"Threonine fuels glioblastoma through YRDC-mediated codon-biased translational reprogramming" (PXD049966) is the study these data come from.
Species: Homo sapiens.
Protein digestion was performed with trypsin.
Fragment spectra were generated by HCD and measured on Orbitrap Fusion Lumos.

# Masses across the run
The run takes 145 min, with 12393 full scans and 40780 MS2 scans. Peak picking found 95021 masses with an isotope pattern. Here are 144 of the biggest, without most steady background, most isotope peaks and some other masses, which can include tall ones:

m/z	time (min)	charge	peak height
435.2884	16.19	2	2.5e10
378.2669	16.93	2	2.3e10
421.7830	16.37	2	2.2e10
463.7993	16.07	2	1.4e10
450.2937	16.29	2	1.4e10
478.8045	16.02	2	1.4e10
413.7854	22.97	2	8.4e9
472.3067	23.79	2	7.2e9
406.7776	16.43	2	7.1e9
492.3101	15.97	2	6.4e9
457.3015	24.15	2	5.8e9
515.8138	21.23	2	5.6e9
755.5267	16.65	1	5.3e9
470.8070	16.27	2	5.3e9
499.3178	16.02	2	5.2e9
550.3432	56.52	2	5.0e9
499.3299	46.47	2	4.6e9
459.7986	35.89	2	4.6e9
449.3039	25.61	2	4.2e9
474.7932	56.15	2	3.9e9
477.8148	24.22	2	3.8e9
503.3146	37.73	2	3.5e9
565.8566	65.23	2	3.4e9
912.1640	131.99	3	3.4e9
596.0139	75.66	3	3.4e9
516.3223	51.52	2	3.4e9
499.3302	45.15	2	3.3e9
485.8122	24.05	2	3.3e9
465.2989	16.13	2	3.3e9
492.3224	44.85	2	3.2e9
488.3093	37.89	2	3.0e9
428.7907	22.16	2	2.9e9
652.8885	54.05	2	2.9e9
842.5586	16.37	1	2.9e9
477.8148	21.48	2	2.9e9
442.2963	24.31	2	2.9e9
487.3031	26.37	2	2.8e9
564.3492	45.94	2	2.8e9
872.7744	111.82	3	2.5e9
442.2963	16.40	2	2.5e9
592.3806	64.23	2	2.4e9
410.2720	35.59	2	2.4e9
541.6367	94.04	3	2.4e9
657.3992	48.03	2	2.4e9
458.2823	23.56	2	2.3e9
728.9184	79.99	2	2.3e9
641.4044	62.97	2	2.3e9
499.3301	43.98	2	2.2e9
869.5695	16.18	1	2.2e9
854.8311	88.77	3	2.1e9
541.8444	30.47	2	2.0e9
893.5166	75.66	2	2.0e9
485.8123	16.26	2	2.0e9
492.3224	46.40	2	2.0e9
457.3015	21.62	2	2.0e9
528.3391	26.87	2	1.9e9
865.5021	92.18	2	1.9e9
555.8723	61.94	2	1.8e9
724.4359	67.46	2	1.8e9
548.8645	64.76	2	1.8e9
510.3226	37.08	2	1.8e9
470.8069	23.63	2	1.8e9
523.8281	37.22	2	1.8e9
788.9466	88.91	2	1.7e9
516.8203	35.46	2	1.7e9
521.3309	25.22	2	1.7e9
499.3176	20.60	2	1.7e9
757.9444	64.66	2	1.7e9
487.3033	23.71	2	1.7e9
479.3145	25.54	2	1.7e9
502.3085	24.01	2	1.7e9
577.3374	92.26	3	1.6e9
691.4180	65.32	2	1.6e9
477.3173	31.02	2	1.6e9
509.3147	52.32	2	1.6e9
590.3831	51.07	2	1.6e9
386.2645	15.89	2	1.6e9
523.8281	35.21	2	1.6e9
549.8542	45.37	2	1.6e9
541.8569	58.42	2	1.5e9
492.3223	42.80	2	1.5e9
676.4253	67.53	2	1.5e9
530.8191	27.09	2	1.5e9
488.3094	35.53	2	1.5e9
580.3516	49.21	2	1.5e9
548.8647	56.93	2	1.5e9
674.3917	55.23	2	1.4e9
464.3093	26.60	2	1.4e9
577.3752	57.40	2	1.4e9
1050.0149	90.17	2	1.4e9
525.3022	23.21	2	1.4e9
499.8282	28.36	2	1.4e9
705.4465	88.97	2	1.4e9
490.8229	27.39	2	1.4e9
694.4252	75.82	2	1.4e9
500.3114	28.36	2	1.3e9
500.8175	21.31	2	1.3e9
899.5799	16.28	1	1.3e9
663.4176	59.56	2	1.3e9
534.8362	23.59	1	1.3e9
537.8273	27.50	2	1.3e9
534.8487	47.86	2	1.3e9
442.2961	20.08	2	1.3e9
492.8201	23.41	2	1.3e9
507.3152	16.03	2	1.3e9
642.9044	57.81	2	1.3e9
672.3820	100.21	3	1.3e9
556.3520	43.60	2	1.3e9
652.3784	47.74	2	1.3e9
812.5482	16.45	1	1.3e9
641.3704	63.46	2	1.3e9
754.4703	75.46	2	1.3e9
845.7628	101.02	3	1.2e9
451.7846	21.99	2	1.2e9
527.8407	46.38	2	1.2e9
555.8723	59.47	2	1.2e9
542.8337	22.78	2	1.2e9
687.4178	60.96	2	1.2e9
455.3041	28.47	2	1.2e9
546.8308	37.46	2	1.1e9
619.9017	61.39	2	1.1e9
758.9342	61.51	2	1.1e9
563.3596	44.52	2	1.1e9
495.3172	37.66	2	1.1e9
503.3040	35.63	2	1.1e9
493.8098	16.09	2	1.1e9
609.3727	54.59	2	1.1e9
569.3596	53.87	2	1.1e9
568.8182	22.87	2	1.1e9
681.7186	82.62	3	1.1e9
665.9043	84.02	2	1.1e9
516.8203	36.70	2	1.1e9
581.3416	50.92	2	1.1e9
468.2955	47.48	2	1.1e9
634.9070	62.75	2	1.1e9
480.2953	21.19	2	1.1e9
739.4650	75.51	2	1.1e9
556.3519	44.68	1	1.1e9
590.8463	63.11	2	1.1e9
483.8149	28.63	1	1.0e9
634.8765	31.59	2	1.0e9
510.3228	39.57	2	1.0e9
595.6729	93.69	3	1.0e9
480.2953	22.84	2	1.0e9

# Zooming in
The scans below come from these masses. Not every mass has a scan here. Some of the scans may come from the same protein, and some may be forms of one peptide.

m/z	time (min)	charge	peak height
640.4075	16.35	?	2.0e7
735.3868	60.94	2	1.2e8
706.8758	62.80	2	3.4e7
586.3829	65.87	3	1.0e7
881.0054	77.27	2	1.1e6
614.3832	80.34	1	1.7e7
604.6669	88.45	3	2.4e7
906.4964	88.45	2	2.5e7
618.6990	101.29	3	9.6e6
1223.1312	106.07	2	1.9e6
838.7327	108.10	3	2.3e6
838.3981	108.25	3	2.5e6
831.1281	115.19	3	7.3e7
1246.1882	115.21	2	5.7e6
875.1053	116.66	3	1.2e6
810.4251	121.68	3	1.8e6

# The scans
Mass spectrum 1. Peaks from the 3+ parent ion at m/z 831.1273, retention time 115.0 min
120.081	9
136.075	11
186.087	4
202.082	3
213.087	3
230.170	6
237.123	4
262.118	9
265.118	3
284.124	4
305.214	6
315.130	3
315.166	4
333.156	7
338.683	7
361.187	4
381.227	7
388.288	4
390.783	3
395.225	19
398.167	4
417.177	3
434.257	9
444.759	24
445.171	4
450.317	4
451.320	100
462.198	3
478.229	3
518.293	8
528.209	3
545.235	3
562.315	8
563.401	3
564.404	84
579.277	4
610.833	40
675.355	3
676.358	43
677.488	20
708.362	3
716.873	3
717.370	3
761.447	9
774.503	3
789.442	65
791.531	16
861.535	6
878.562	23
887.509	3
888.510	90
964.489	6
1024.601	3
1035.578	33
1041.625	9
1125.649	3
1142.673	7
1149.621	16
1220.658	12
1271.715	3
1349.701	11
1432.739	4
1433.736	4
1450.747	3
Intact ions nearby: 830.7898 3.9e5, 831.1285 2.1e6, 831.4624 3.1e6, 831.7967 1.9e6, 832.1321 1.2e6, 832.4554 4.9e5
Candidates:
  (tmtpro)-EQNIVFNAETYSNLIK(tmtpro) [99%]
Source protein: Leucine-rich PPR motif-containing protein, mitochondrial (LRPPRC, P42704)
Fragment ions: 120.08 Imm-F | 136.08 Imm-Y | 186.09 int. NA | 202.08 int. SN | 237.12 int. TY-CO | 262.12 int. FN | 265.12 int. TY | 305.21 tag ion | 315.13 int. NAE | 315.17 int. SNL | 333.16 int. FNA | 361.19 int. VFN | 434.26 b1 | 451.32 y1 | 462.20 int. FNAE | 478.23 int. YSNL | 562.32 b2 | 564.40 y2 | 676.36 b3 | 677.49 y3 | 761.45 a4 | 774.50 y4-NH3 | 789.44 b4 | 791.53 y4 | 861.54 y5-NH3 | 878.56 y5 | 888.51 b5 | 1024.60 y6-NH3 | 1035.58 b6 | 1041.63 y6 | 1125.65 y7-NH3 | 1142.67 y7 | 1149.62 b7 | 1220.66 b8 | 1271.72 y8 | 1349.70 b9 | 1432.74 b10-H2O | 1433.74 b10-H2O 13C | 1450.75 b10

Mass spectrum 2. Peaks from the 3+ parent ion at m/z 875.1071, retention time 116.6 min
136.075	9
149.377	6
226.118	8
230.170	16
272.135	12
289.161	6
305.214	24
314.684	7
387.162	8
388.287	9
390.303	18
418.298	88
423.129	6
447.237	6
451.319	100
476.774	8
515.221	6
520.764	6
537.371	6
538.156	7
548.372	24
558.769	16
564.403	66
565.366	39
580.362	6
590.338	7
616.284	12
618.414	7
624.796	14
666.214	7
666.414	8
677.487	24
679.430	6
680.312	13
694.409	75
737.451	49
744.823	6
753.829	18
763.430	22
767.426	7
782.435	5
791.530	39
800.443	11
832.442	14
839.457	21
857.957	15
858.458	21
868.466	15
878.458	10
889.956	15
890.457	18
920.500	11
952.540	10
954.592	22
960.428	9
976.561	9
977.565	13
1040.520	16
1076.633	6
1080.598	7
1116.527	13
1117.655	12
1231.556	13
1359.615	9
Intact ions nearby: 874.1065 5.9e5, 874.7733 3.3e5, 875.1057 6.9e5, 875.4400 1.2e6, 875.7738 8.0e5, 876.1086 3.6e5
Candidates:
  (tmtpro)-LFEC(triox)DRDQM(ox)YYNLLK(tmtpro) [90%]
Source protein: Leucine-rich PPR motif-containing protein, mitochondrial (LRPPRC, P42704)
Fragment ions: 136.08 Imm-Y | 272.14 int. DR | 305.21 tag ion | 387.16 int. DRD | 390.30 a1 | 418.30 b1 | 423.13 int. C(triox)DR | 451.32 y1 | 515.22 int. DRDQ | 537.37 a2 | 538.16 int. C(triox)DRD | 558.77 b6 2+ | 564.40 y2 | 565.37 b2 | 616.28 b7 2+ | 666.41 a3 | 677.49 y3 | 680.31 b8 2+ | 694.41 b3 | 744.82 b9-H2O 2+ | 753.83 b9 2+ | 791.53 y4 | 800.44 y10-CH4SO 2+ | 832.44 y10 2+ | 857.96 y11-CH4SO 2+ | 858.46 y11-CH4SO 2+ 13C | 889.96 y11 2+ | 890.46 y11 2+ 13C | 954.59 y5 | 960.43 b5 | 1116.53 b6 | 1117.66 y6 | 1231.56 b7 | 1359.62 b8

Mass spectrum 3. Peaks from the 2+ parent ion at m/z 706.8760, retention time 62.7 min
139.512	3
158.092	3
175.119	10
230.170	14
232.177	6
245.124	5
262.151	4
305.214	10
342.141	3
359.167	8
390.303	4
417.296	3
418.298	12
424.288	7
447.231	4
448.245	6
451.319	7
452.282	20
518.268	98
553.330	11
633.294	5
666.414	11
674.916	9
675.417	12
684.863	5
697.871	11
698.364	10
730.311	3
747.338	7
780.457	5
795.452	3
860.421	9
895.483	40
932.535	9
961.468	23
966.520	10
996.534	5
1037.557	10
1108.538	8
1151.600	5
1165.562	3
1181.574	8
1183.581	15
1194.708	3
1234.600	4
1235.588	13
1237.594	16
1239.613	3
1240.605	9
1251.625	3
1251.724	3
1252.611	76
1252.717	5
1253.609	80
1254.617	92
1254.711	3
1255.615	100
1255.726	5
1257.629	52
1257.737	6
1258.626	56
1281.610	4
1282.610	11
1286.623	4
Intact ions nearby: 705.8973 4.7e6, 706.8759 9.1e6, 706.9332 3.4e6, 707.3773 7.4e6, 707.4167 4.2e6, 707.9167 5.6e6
Candidates:
  (tmtpro)-FTLNDAANSR [99%]
Source protein: Leucine-rich PPR motif-containing protein, mitochondrial (LRPPRC, P42704)
Fragment ions: 158.09 y1-NH3 | 175.12 y1 | 245.12 y2-NH3 | 262.15 y2 | 305.21 tag ion | 359.17 y3-NH3 | 424.29 a1 | 447.23 y4 | 452.28 b1 | 518.27 y5 | 553.33 b2 | 633.29 y6 | 666.41 b3 | 697.87 parent-H2O 2+ | 698.36 parent-NH3 2+ | 730.31 y7-NH3 | 747.34 y7 | 780.46 b4 | 860.42 y8 | 895.48 b5 | 961.47 y9 | 966.52 b6 | 1037.56 b7 | 1151.60 b8

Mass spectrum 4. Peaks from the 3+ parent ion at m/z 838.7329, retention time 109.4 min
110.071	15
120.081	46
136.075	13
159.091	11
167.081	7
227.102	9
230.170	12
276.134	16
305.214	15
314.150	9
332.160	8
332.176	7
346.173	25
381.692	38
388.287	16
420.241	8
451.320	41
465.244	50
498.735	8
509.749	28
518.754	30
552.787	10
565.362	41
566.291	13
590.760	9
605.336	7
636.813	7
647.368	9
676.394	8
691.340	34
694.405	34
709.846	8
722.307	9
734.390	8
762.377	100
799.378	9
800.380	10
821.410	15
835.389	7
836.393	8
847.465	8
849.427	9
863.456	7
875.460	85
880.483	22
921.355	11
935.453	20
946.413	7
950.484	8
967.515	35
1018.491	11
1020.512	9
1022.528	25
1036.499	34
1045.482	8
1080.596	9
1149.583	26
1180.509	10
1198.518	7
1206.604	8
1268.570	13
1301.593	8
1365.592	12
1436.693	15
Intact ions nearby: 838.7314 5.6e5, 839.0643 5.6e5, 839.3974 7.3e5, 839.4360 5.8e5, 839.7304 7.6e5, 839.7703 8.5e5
Candidates:
  (tmtpro)-YESDM(ox)VTGGYAALINLC(cam)C(cam)R via the M+1 peak [65%]
Source protein: Leucine-rich PPR motif-containing protein, mitochondrial (LRPPRC, P42704), if the peptide is right
Fragment ions: 136.08 Imm-Y | 305.21 tag ion | 722.31 y5 | 799.38 b4 | 800.38 b4 13C | 835.39 y6 | 836.39 y6 13C | 946.41 b5 | 1045.48 b6

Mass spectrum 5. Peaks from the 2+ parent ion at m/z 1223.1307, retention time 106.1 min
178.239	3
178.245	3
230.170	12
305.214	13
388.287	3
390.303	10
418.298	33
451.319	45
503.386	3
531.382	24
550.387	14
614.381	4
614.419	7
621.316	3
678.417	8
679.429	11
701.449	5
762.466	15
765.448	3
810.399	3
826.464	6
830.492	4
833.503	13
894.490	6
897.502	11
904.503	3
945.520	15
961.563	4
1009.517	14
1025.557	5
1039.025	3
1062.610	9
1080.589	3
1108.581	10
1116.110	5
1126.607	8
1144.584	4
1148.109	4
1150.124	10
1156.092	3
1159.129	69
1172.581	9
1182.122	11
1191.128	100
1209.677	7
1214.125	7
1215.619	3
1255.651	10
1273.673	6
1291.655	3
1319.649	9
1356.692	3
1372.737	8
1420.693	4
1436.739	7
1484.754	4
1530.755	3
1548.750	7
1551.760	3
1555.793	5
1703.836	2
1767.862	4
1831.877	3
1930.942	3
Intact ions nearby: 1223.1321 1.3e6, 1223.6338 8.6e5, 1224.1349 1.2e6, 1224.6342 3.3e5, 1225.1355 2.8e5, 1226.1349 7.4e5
Candidates:
  (tmtpro)-LLM(ox)SEDYFTQAM(ox)EVK(tmtpro) [99%]
Source protein: Leucine-rich PPR motif-containing protein, mitochondrial (LRPPRC, P42704)
Fragment ions: 305.21 tag ion | 390.30 a1 | 418.30 b1 | 451.32 y1 | 503.39 a2 | 531.38 b2 | 550.39 y2 | 614.42 b3-CH4SO | 678.42 b3 | 679.43 y3 | 701.45 b4-CH4SO | 762.47 y4-CH4SO | 765.45 b4 | 826.46 y4 | 830.49 b5-CH4SO | 833.50 y5-CH4SO | 894.49 b5 | 897.50 y5 | 945.52 b6-CH4SO | 961.56 y6-CH4SO | 1009.52 b6 | 1025.56 y6 | 1062.61 y7-CH4SO | 1108.58 b7-CH4SO | 1126.61 y7 | 1144.58 a7 | 1172.58 b7 | 1191.13 parent-CH4SO 2+ | 1209.68 y8-CH4SO | 1214.13 parent-H2O 2+ | 1255.65 b8-CH4SO | 1273.67 y8 | 1291.66 a8 | 1319.65 b8 | 1356.69 b9-CH4SO | 1372.74 y9-CH4SO | 1420.69 b9 | 1436.74 y9 | 1484.75 b10-CH4SO | 1530.76 b10-H2O | 1548.75 b10 | 1551.76 y10 | 1555.79 b11-CH4SO | 1703.84 y12-CH4SO | 1831.88 b13-CH4SO | 1930.94 b14-CH4SO

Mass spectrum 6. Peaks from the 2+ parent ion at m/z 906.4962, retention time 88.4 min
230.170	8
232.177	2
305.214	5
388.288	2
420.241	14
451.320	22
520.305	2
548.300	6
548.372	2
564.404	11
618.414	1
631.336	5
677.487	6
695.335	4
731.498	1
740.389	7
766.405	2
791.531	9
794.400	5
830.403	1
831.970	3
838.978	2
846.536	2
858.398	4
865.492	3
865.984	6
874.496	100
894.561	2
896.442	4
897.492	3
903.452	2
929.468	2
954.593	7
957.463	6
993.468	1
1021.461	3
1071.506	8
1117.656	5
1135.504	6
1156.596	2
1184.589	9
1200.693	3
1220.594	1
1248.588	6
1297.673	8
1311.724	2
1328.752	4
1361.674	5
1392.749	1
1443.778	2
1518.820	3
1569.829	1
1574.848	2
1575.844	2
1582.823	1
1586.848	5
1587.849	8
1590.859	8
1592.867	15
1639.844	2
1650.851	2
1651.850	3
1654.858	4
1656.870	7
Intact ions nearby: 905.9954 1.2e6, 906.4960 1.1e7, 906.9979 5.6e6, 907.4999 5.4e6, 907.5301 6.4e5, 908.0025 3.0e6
Compared with scan 2, the neutral mass is about 811.32 Da lighter. Shared peaks include that scan's y1, y2, y3, y4, y5 and y6. Shifted by that mass: scan 2's b7 to 420.24 (b1 here), b8 to 548.30 (b2 here).
Candidates:
  (tmtpro)-DQM(ox)YYNLLK(tmtpro) [99%]
Source protein: Leucine-rich PPR motif-containing protein, mitochondrial (LRPPRC, P42704)
Fragment ions: 305.21 tag ion | 420.24 b1 | 451.32 y1 | 520.31 a2 | 548.30 b2 | 564.40 y2 | 631.34 b3-CH4SO | 677.49 y3 | 695.34 b3 | 791.53 y4 | 794.40 b4-CH4SO | 830.40 a4 | 858.40 b4 | 874.50 parent-CH4SO 2+ | 897.49 parent-H2O 2+ | 954.59 y5 | 957.46 b5-CH4SO | 993.47 a5 | 1021.46 b5 | 1071.51 b6-CH4SO | 1117.66 y6 | 1135.50 b6 | 1184.59 b7-CH4SO | 1200.69 y7-CH4SO | 1220.59 a7 | 1248.59 b7 | 1297.67 b8-CH4SO | 1328.75 y8-CH4SO | 1361.67 b8 | 1392.75 y8

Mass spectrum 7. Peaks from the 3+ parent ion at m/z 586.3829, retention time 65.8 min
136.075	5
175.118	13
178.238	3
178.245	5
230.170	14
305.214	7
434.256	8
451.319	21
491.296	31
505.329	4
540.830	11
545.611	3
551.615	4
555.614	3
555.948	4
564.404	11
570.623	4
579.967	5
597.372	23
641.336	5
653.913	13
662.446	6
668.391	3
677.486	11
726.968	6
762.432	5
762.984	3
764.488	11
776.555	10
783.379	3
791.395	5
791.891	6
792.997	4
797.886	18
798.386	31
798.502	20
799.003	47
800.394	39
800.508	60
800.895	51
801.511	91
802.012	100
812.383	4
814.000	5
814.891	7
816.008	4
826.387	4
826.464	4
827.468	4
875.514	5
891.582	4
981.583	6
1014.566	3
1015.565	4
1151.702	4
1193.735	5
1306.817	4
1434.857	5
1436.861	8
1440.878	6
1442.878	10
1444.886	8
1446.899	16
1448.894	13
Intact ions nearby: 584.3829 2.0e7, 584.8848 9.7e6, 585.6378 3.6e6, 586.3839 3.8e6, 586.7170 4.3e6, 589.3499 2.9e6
Candidates:
  (tmtpro)-EK(tmtpro)DVLIK(tmtpro) [99%]
Source protein: Leucine-rich PPR motif-containing protein, mitochondrial (LRPPRC, P42704)
Fragment ions: 305.21 tag ion | 434.26 b1 | 451.32 y1 | 491.30 b3 2+ | 540.83 b4 2+ | 564.40 y2 | 597.37 b5 2+ | 653.91 b6 2+ | 662.45 y6 2+ | 677.49 y3 | 776.56 y4 | 891.58 y5 | 981.58 b3 | 1193.74 b5 | 1306.82 b6

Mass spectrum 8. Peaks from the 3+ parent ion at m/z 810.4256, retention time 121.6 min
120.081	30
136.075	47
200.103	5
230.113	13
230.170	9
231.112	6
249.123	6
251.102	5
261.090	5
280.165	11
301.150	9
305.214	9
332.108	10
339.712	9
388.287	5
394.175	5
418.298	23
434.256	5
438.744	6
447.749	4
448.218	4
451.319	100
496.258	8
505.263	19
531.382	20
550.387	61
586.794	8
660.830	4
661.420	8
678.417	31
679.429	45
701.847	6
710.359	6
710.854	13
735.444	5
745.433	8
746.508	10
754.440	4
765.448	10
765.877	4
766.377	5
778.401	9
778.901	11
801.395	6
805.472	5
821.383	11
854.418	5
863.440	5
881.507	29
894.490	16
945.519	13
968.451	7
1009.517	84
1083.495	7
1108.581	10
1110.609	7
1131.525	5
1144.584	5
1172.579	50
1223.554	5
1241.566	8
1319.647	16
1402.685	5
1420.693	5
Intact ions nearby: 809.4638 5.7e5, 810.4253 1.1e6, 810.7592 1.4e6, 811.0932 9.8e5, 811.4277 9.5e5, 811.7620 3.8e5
Relative to scan 5, the neutral mass is about 15.99 Da lighter. The peaks in common include scan 5's b5, b6, b7, b8, b9, y1, y2 and y3. Shifted by that mass: that scan's y5 to 881.51, y7 to 1110.61.
Candidates:
  (tmtpro)-LLM(ox)SEDYFTQAMEVK(tmtpro) [99%]
Source protein: Leucine-rich PPR motif-containing protein, mitochondrial (LRPPRC, P42704)
Fragment ions: 120.08 Imm-F | 136.08 Imm-Y | 200.10 int. QA | 230.11 int. TQ | 231.11 int. FT-H2O | 249.12 int. FT | 261.09 int. ME | 301.15 int. TQA | 305.21 tag ion | 332.11 int. SED | 418.30 b1 | 448.22 int. FTQA | 451.32 y1 | 531.38 b2 | 550.39 y2 | 661.42 y3-H2O | 678.42 b3 | 679.43 y3 | 765.45 b4 | 881.51 y5 | 894.49 b5 | 945.52 b6-CH4SO | 1009.52 b6 | 1108.58 b7-CH4SO | 1110.61 y7 | 1144.58 a7 | 1172.58 b7 | 1319.65 b8 | 1402.69 b9-H2O | 1420.69 b9

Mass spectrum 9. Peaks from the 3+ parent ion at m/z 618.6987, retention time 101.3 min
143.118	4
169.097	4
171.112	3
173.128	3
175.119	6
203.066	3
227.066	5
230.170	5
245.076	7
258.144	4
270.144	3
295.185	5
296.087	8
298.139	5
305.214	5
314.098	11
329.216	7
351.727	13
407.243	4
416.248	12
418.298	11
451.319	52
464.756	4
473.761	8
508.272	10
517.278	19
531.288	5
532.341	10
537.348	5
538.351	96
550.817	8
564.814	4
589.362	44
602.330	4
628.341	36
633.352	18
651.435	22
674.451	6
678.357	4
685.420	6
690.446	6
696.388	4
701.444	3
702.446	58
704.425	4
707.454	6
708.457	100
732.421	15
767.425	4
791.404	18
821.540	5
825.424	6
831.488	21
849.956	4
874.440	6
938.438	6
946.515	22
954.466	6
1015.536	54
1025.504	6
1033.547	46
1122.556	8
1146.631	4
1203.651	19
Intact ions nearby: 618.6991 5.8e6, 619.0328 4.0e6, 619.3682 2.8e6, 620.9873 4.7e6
Candidates:
  (tmtpro)-LNGLEDSIGLSK(tmtpro) [99%]
Source protein: Leucine-rich PPR motif-containing protein, mitochondrial (LRPPRC, P42704)
Fragment ions: 143.12 int. GL-CO | 171.11 int. GL | 203.07 int. DS | 227.07 int. ED-H2O | 245.08 int. ED | 258.14 int. SIG | 305.21 tag ion | 418.30 b1 | 451.32 y1 | 532.34 b2 | 538.35 y2 | 589.36 b3 | 651.44 y3 | 674.45 a4 | 685.42 b4-NH3 | 690.45 y4-H2O | 702.45 b4 | 708.46 y4 | 821.54 y5 | 831.49 b5 | 946.52 b6 | 1015.54 b7-H2O | 1033.55 b7 | 1146.63 b8 | 1203.65 b9

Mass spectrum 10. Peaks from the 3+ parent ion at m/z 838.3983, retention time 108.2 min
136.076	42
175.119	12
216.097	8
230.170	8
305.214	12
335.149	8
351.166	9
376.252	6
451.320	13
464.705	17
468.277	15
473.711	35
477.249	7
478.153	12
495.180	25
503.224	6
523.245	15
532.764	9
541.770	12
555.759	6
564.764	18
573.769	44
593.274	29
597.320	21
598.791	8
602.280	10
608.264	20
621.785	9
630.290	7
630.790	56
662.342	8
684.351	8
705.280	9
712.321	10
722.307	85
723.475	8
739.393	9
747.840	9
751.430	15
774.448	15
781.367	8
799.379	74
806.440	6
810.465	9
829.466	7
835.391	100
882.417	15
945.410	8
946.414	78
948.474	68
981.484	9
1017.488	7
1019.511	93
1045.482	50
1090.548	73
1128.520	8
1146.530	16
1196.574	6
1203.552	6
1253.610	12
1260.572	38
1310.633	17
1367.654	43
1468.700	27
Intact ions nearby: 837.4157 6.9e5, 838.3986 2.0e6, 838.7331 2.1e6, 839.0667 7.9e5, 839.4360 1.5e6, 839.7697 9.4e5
Candidates:
  (tmtpro)-YESDM(ox)VTGGYAALINLC(cam)C(cam)R [99%]
Source protein: Leucine-rich PPR motif-containing protein, mitochondrial (LRPPRC, P42704)
Fragment ions: 136.08 Imm-Y | 175.12 y1 | 216.10 int. TGG | 305.21 tag ion | 335.15 y2 | 468.28 b1 | 478.15 y3-NH3 | 495.18 y3 | 597.32 b2 | 608.26 y4 | 684.35 b3 | 705.28 y5-NH3 | 722.31 y5 | 781.37 b4-H2O | 799.38 b4 | 835.39 y6 | 882.42 b5-CH4SO | 946.41 b5 | 948.47 y7 | 981.48 b6-CH4SO | 1017.49 a6 | 1019.51 y8 | 1045.48 b6 | 1090.55 y9 | 1128.52 b7-H2O | 1146.53 b7 | 1196.57 b9-CH4SO | 1203.55 b8 | 1253.61 y10 | 1260.57 b9 | 1310.63 y11 | 1367.65 y12 | 1468.70 y13

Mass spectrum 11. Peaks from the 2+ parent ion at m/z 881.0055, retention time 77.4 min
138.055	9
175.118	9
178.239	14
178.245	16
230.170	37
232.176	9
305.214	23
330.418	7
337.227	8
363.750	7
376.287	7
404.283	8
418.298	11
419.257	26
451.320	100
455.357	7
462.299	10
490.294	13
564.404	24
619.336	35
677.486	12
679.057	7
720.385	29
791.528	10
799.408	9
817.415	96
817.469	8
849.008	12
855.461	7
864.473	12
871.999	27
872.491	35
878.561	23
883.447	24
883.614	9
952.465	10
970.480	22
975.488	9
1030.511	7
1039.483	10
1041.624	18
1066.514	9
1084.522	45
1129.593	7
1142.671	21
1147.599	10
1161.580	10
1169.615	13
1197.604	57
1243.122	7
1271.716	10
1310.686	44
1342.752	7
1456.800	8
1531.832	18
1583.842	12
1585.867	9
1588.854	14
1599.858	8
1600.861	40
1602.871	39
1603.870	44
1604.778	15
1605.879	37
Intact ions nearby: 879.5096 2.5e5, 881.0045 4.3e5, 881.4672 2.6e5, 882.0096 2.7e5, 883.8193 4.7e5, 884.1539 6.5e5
Compared with scan 1, this peptide measures about 730.36 Da lighter. Shared peaks include scan 1's y1, y2, y3, y4, y5, y6, y7 and y8. Shifted by that mass: scan 1's b7 to 419.26 (b1 here), b8 to 490.29 (b2 here), b9 to 619.34 (b3 here), b10 to 720.39 (b4 here).
Candidates:
  (tmtpro)-NAETYSNLIK(tmtpro) [99%]
Source protein: Leucine-rich PPR motif-containing protein, mitochondrial (LRPPRC, P42704)
Fragment ions: 305.21 tag ion | 419.26 b1 | 451.32 y1 | 462.30 a2 | 490.29 b2 | 564.40 y2 | 619.34 b3 | 677.49 y3 | 720.39 b4 | 791.53 y4 | 872.00 parent-H2O 2+ | 872.49 parent-NH3 2+ | 878.56 y5 | 883.45 b5 | 952.47 b6-H2O | 970.48 b6 | 1041.62 y6 | 1066.51 b7-H2O | 1084.52 b7 | 1142.67 y7 | 1169.62 a8 | 1197.60 b8 | 1271.72 y8 | 1310.69 b9 | 1342.75 y9

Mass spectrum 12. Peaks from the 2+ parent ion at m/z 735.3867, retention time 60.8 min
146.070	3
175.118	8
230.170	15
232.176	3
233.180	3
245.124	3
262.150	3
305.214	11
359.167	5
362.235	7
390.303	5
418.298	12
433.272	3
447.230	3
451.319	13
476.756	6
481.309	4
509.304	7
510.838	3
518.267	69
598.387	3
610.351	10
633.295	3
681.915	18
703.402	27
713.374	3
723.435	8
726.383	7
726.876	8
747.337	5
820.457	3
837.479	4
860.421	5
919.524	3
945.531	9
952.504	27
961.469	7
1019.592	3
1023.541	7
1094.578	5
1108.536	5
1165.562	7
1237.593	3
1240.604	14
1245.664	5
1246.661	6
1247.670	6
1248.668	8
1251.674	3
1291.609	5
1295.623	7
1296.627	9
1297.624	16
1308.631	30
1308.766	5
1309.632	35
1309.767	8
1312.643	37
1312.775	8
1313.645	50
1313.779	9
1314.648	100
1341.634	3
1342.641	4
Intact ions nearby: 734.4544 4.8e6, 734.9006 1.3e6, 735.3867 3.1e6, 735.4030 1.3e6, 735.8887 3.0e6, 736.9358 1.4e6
Relative to scan 3, this peptide measures about 57.02 Da heavier. The peaks in common include that scan's y1, y2, y4, y5, y6, y7, y8 and y9. Shifted by that mass: that scan's b1 to 509.30 (b2 here), b2 to 610.35 (b3 here), b3 to 723.44 (b4 here), b4 to 837.48 (b5 here), b5 to 952.50 (b6 here).
Candidates:
  (tmtpro)-GFTLNDAANSR [99%]
Source protein: Leucine-rich PPR motif-containing protein, mitochondrial (LRPPRC, P42704)
Fragment ions: 175.12 y1 | 245.12 y2-NH3 | 262.15 y2 | 305.21 tag ion | 359.17 y3-NH3 | 362.24 b1 | 447.23 y4 | 481.31 a2 | 509.30 b2 | 518.27 y5 | 610.35 b3 | 633.30 y6 | 723.44 b4 | 726.38 parent-H2O 2+ | 726.88 parent-NH3 2+ | 747.34 y7 | 820.46 b5-NH3 | 837.48 b5 | 860.42 y8 | 952.50 b6 | 961.47 y9 | 1023.54 b7 | 1094.58 b8 | 1108.54 y10

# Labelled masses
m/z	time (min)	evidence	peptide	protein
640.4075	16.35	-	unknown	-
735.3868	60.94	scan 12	(tmtpro)-GFTLNDAANSR	LRPPRC
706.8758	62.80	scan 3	(tmtpro)-FTLNDAANSR	LRPPRC
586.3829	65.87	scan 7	(tmtpro)-EK(tmtpro)DVLIK(tmtpro)	LRPPRC
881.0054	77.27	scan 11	(tmtpro)-NAETYSNLIK(tmtpro)	LRPPRC
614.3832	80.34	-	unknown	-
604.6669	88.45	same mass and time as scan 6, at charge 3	(tmtpro)-DQM(ox)YYNLLK(tmtpro)	LRPPRC
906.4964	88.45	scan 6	(tmtpro)-DQM(ox)YYNLLK(tmtpro)	LRPPRC
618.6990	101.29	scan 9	(tmtpro)-LNGLEDSIGLSK(tmtpro)	LRPPRC
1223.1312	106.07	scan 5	(tmtpro)-LLM(ox)SEDYFTQAM(ox)EVK(tmtpro)	LRPPRC
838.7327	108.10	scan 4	(tmtpro)-YESDM(ox)VTGGYAALINLC(cam)C(cam)R via the M+1 peak (uncertain)	LRPPRC, if the peptide is right
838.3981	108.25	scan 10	(tmtpro)-YESDM(ox)VTGGYAALINLC(cam)C(cam)R	LRPPRC
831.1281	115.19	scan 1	(tmtpro)-EQNIVFNAETYSNLIK(tmtpro)	LRPPRC
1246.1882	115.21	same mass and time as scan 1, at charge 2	(tmtpro)-EQNIVFNAETYSNLIK(tmtpro)	LRPPRC
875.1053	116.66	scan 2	(tmtpro)-LFEC(triox)DRDQM(ox)YYNLLK(tmtpro)	LRPPRC
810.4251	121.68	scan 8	(tmtpro)-LLM(ox)SEDYFTQAMEVK(tmtpro)	LRPPRC

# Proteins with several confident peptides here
- Scans 1, 2, 3, 5, 6, 7, 8, 9, 10, 11 and 12: 10 peptides of Leucine-rich PPR motif-containing protein, mitochondrial (LRPPRC, P42704). These scans cover residues 705-723, 776-782, 949-963, 1060-1090, 1099-1109 and 1165-1176 of its 1394 residues. Scan 4 may belong here too.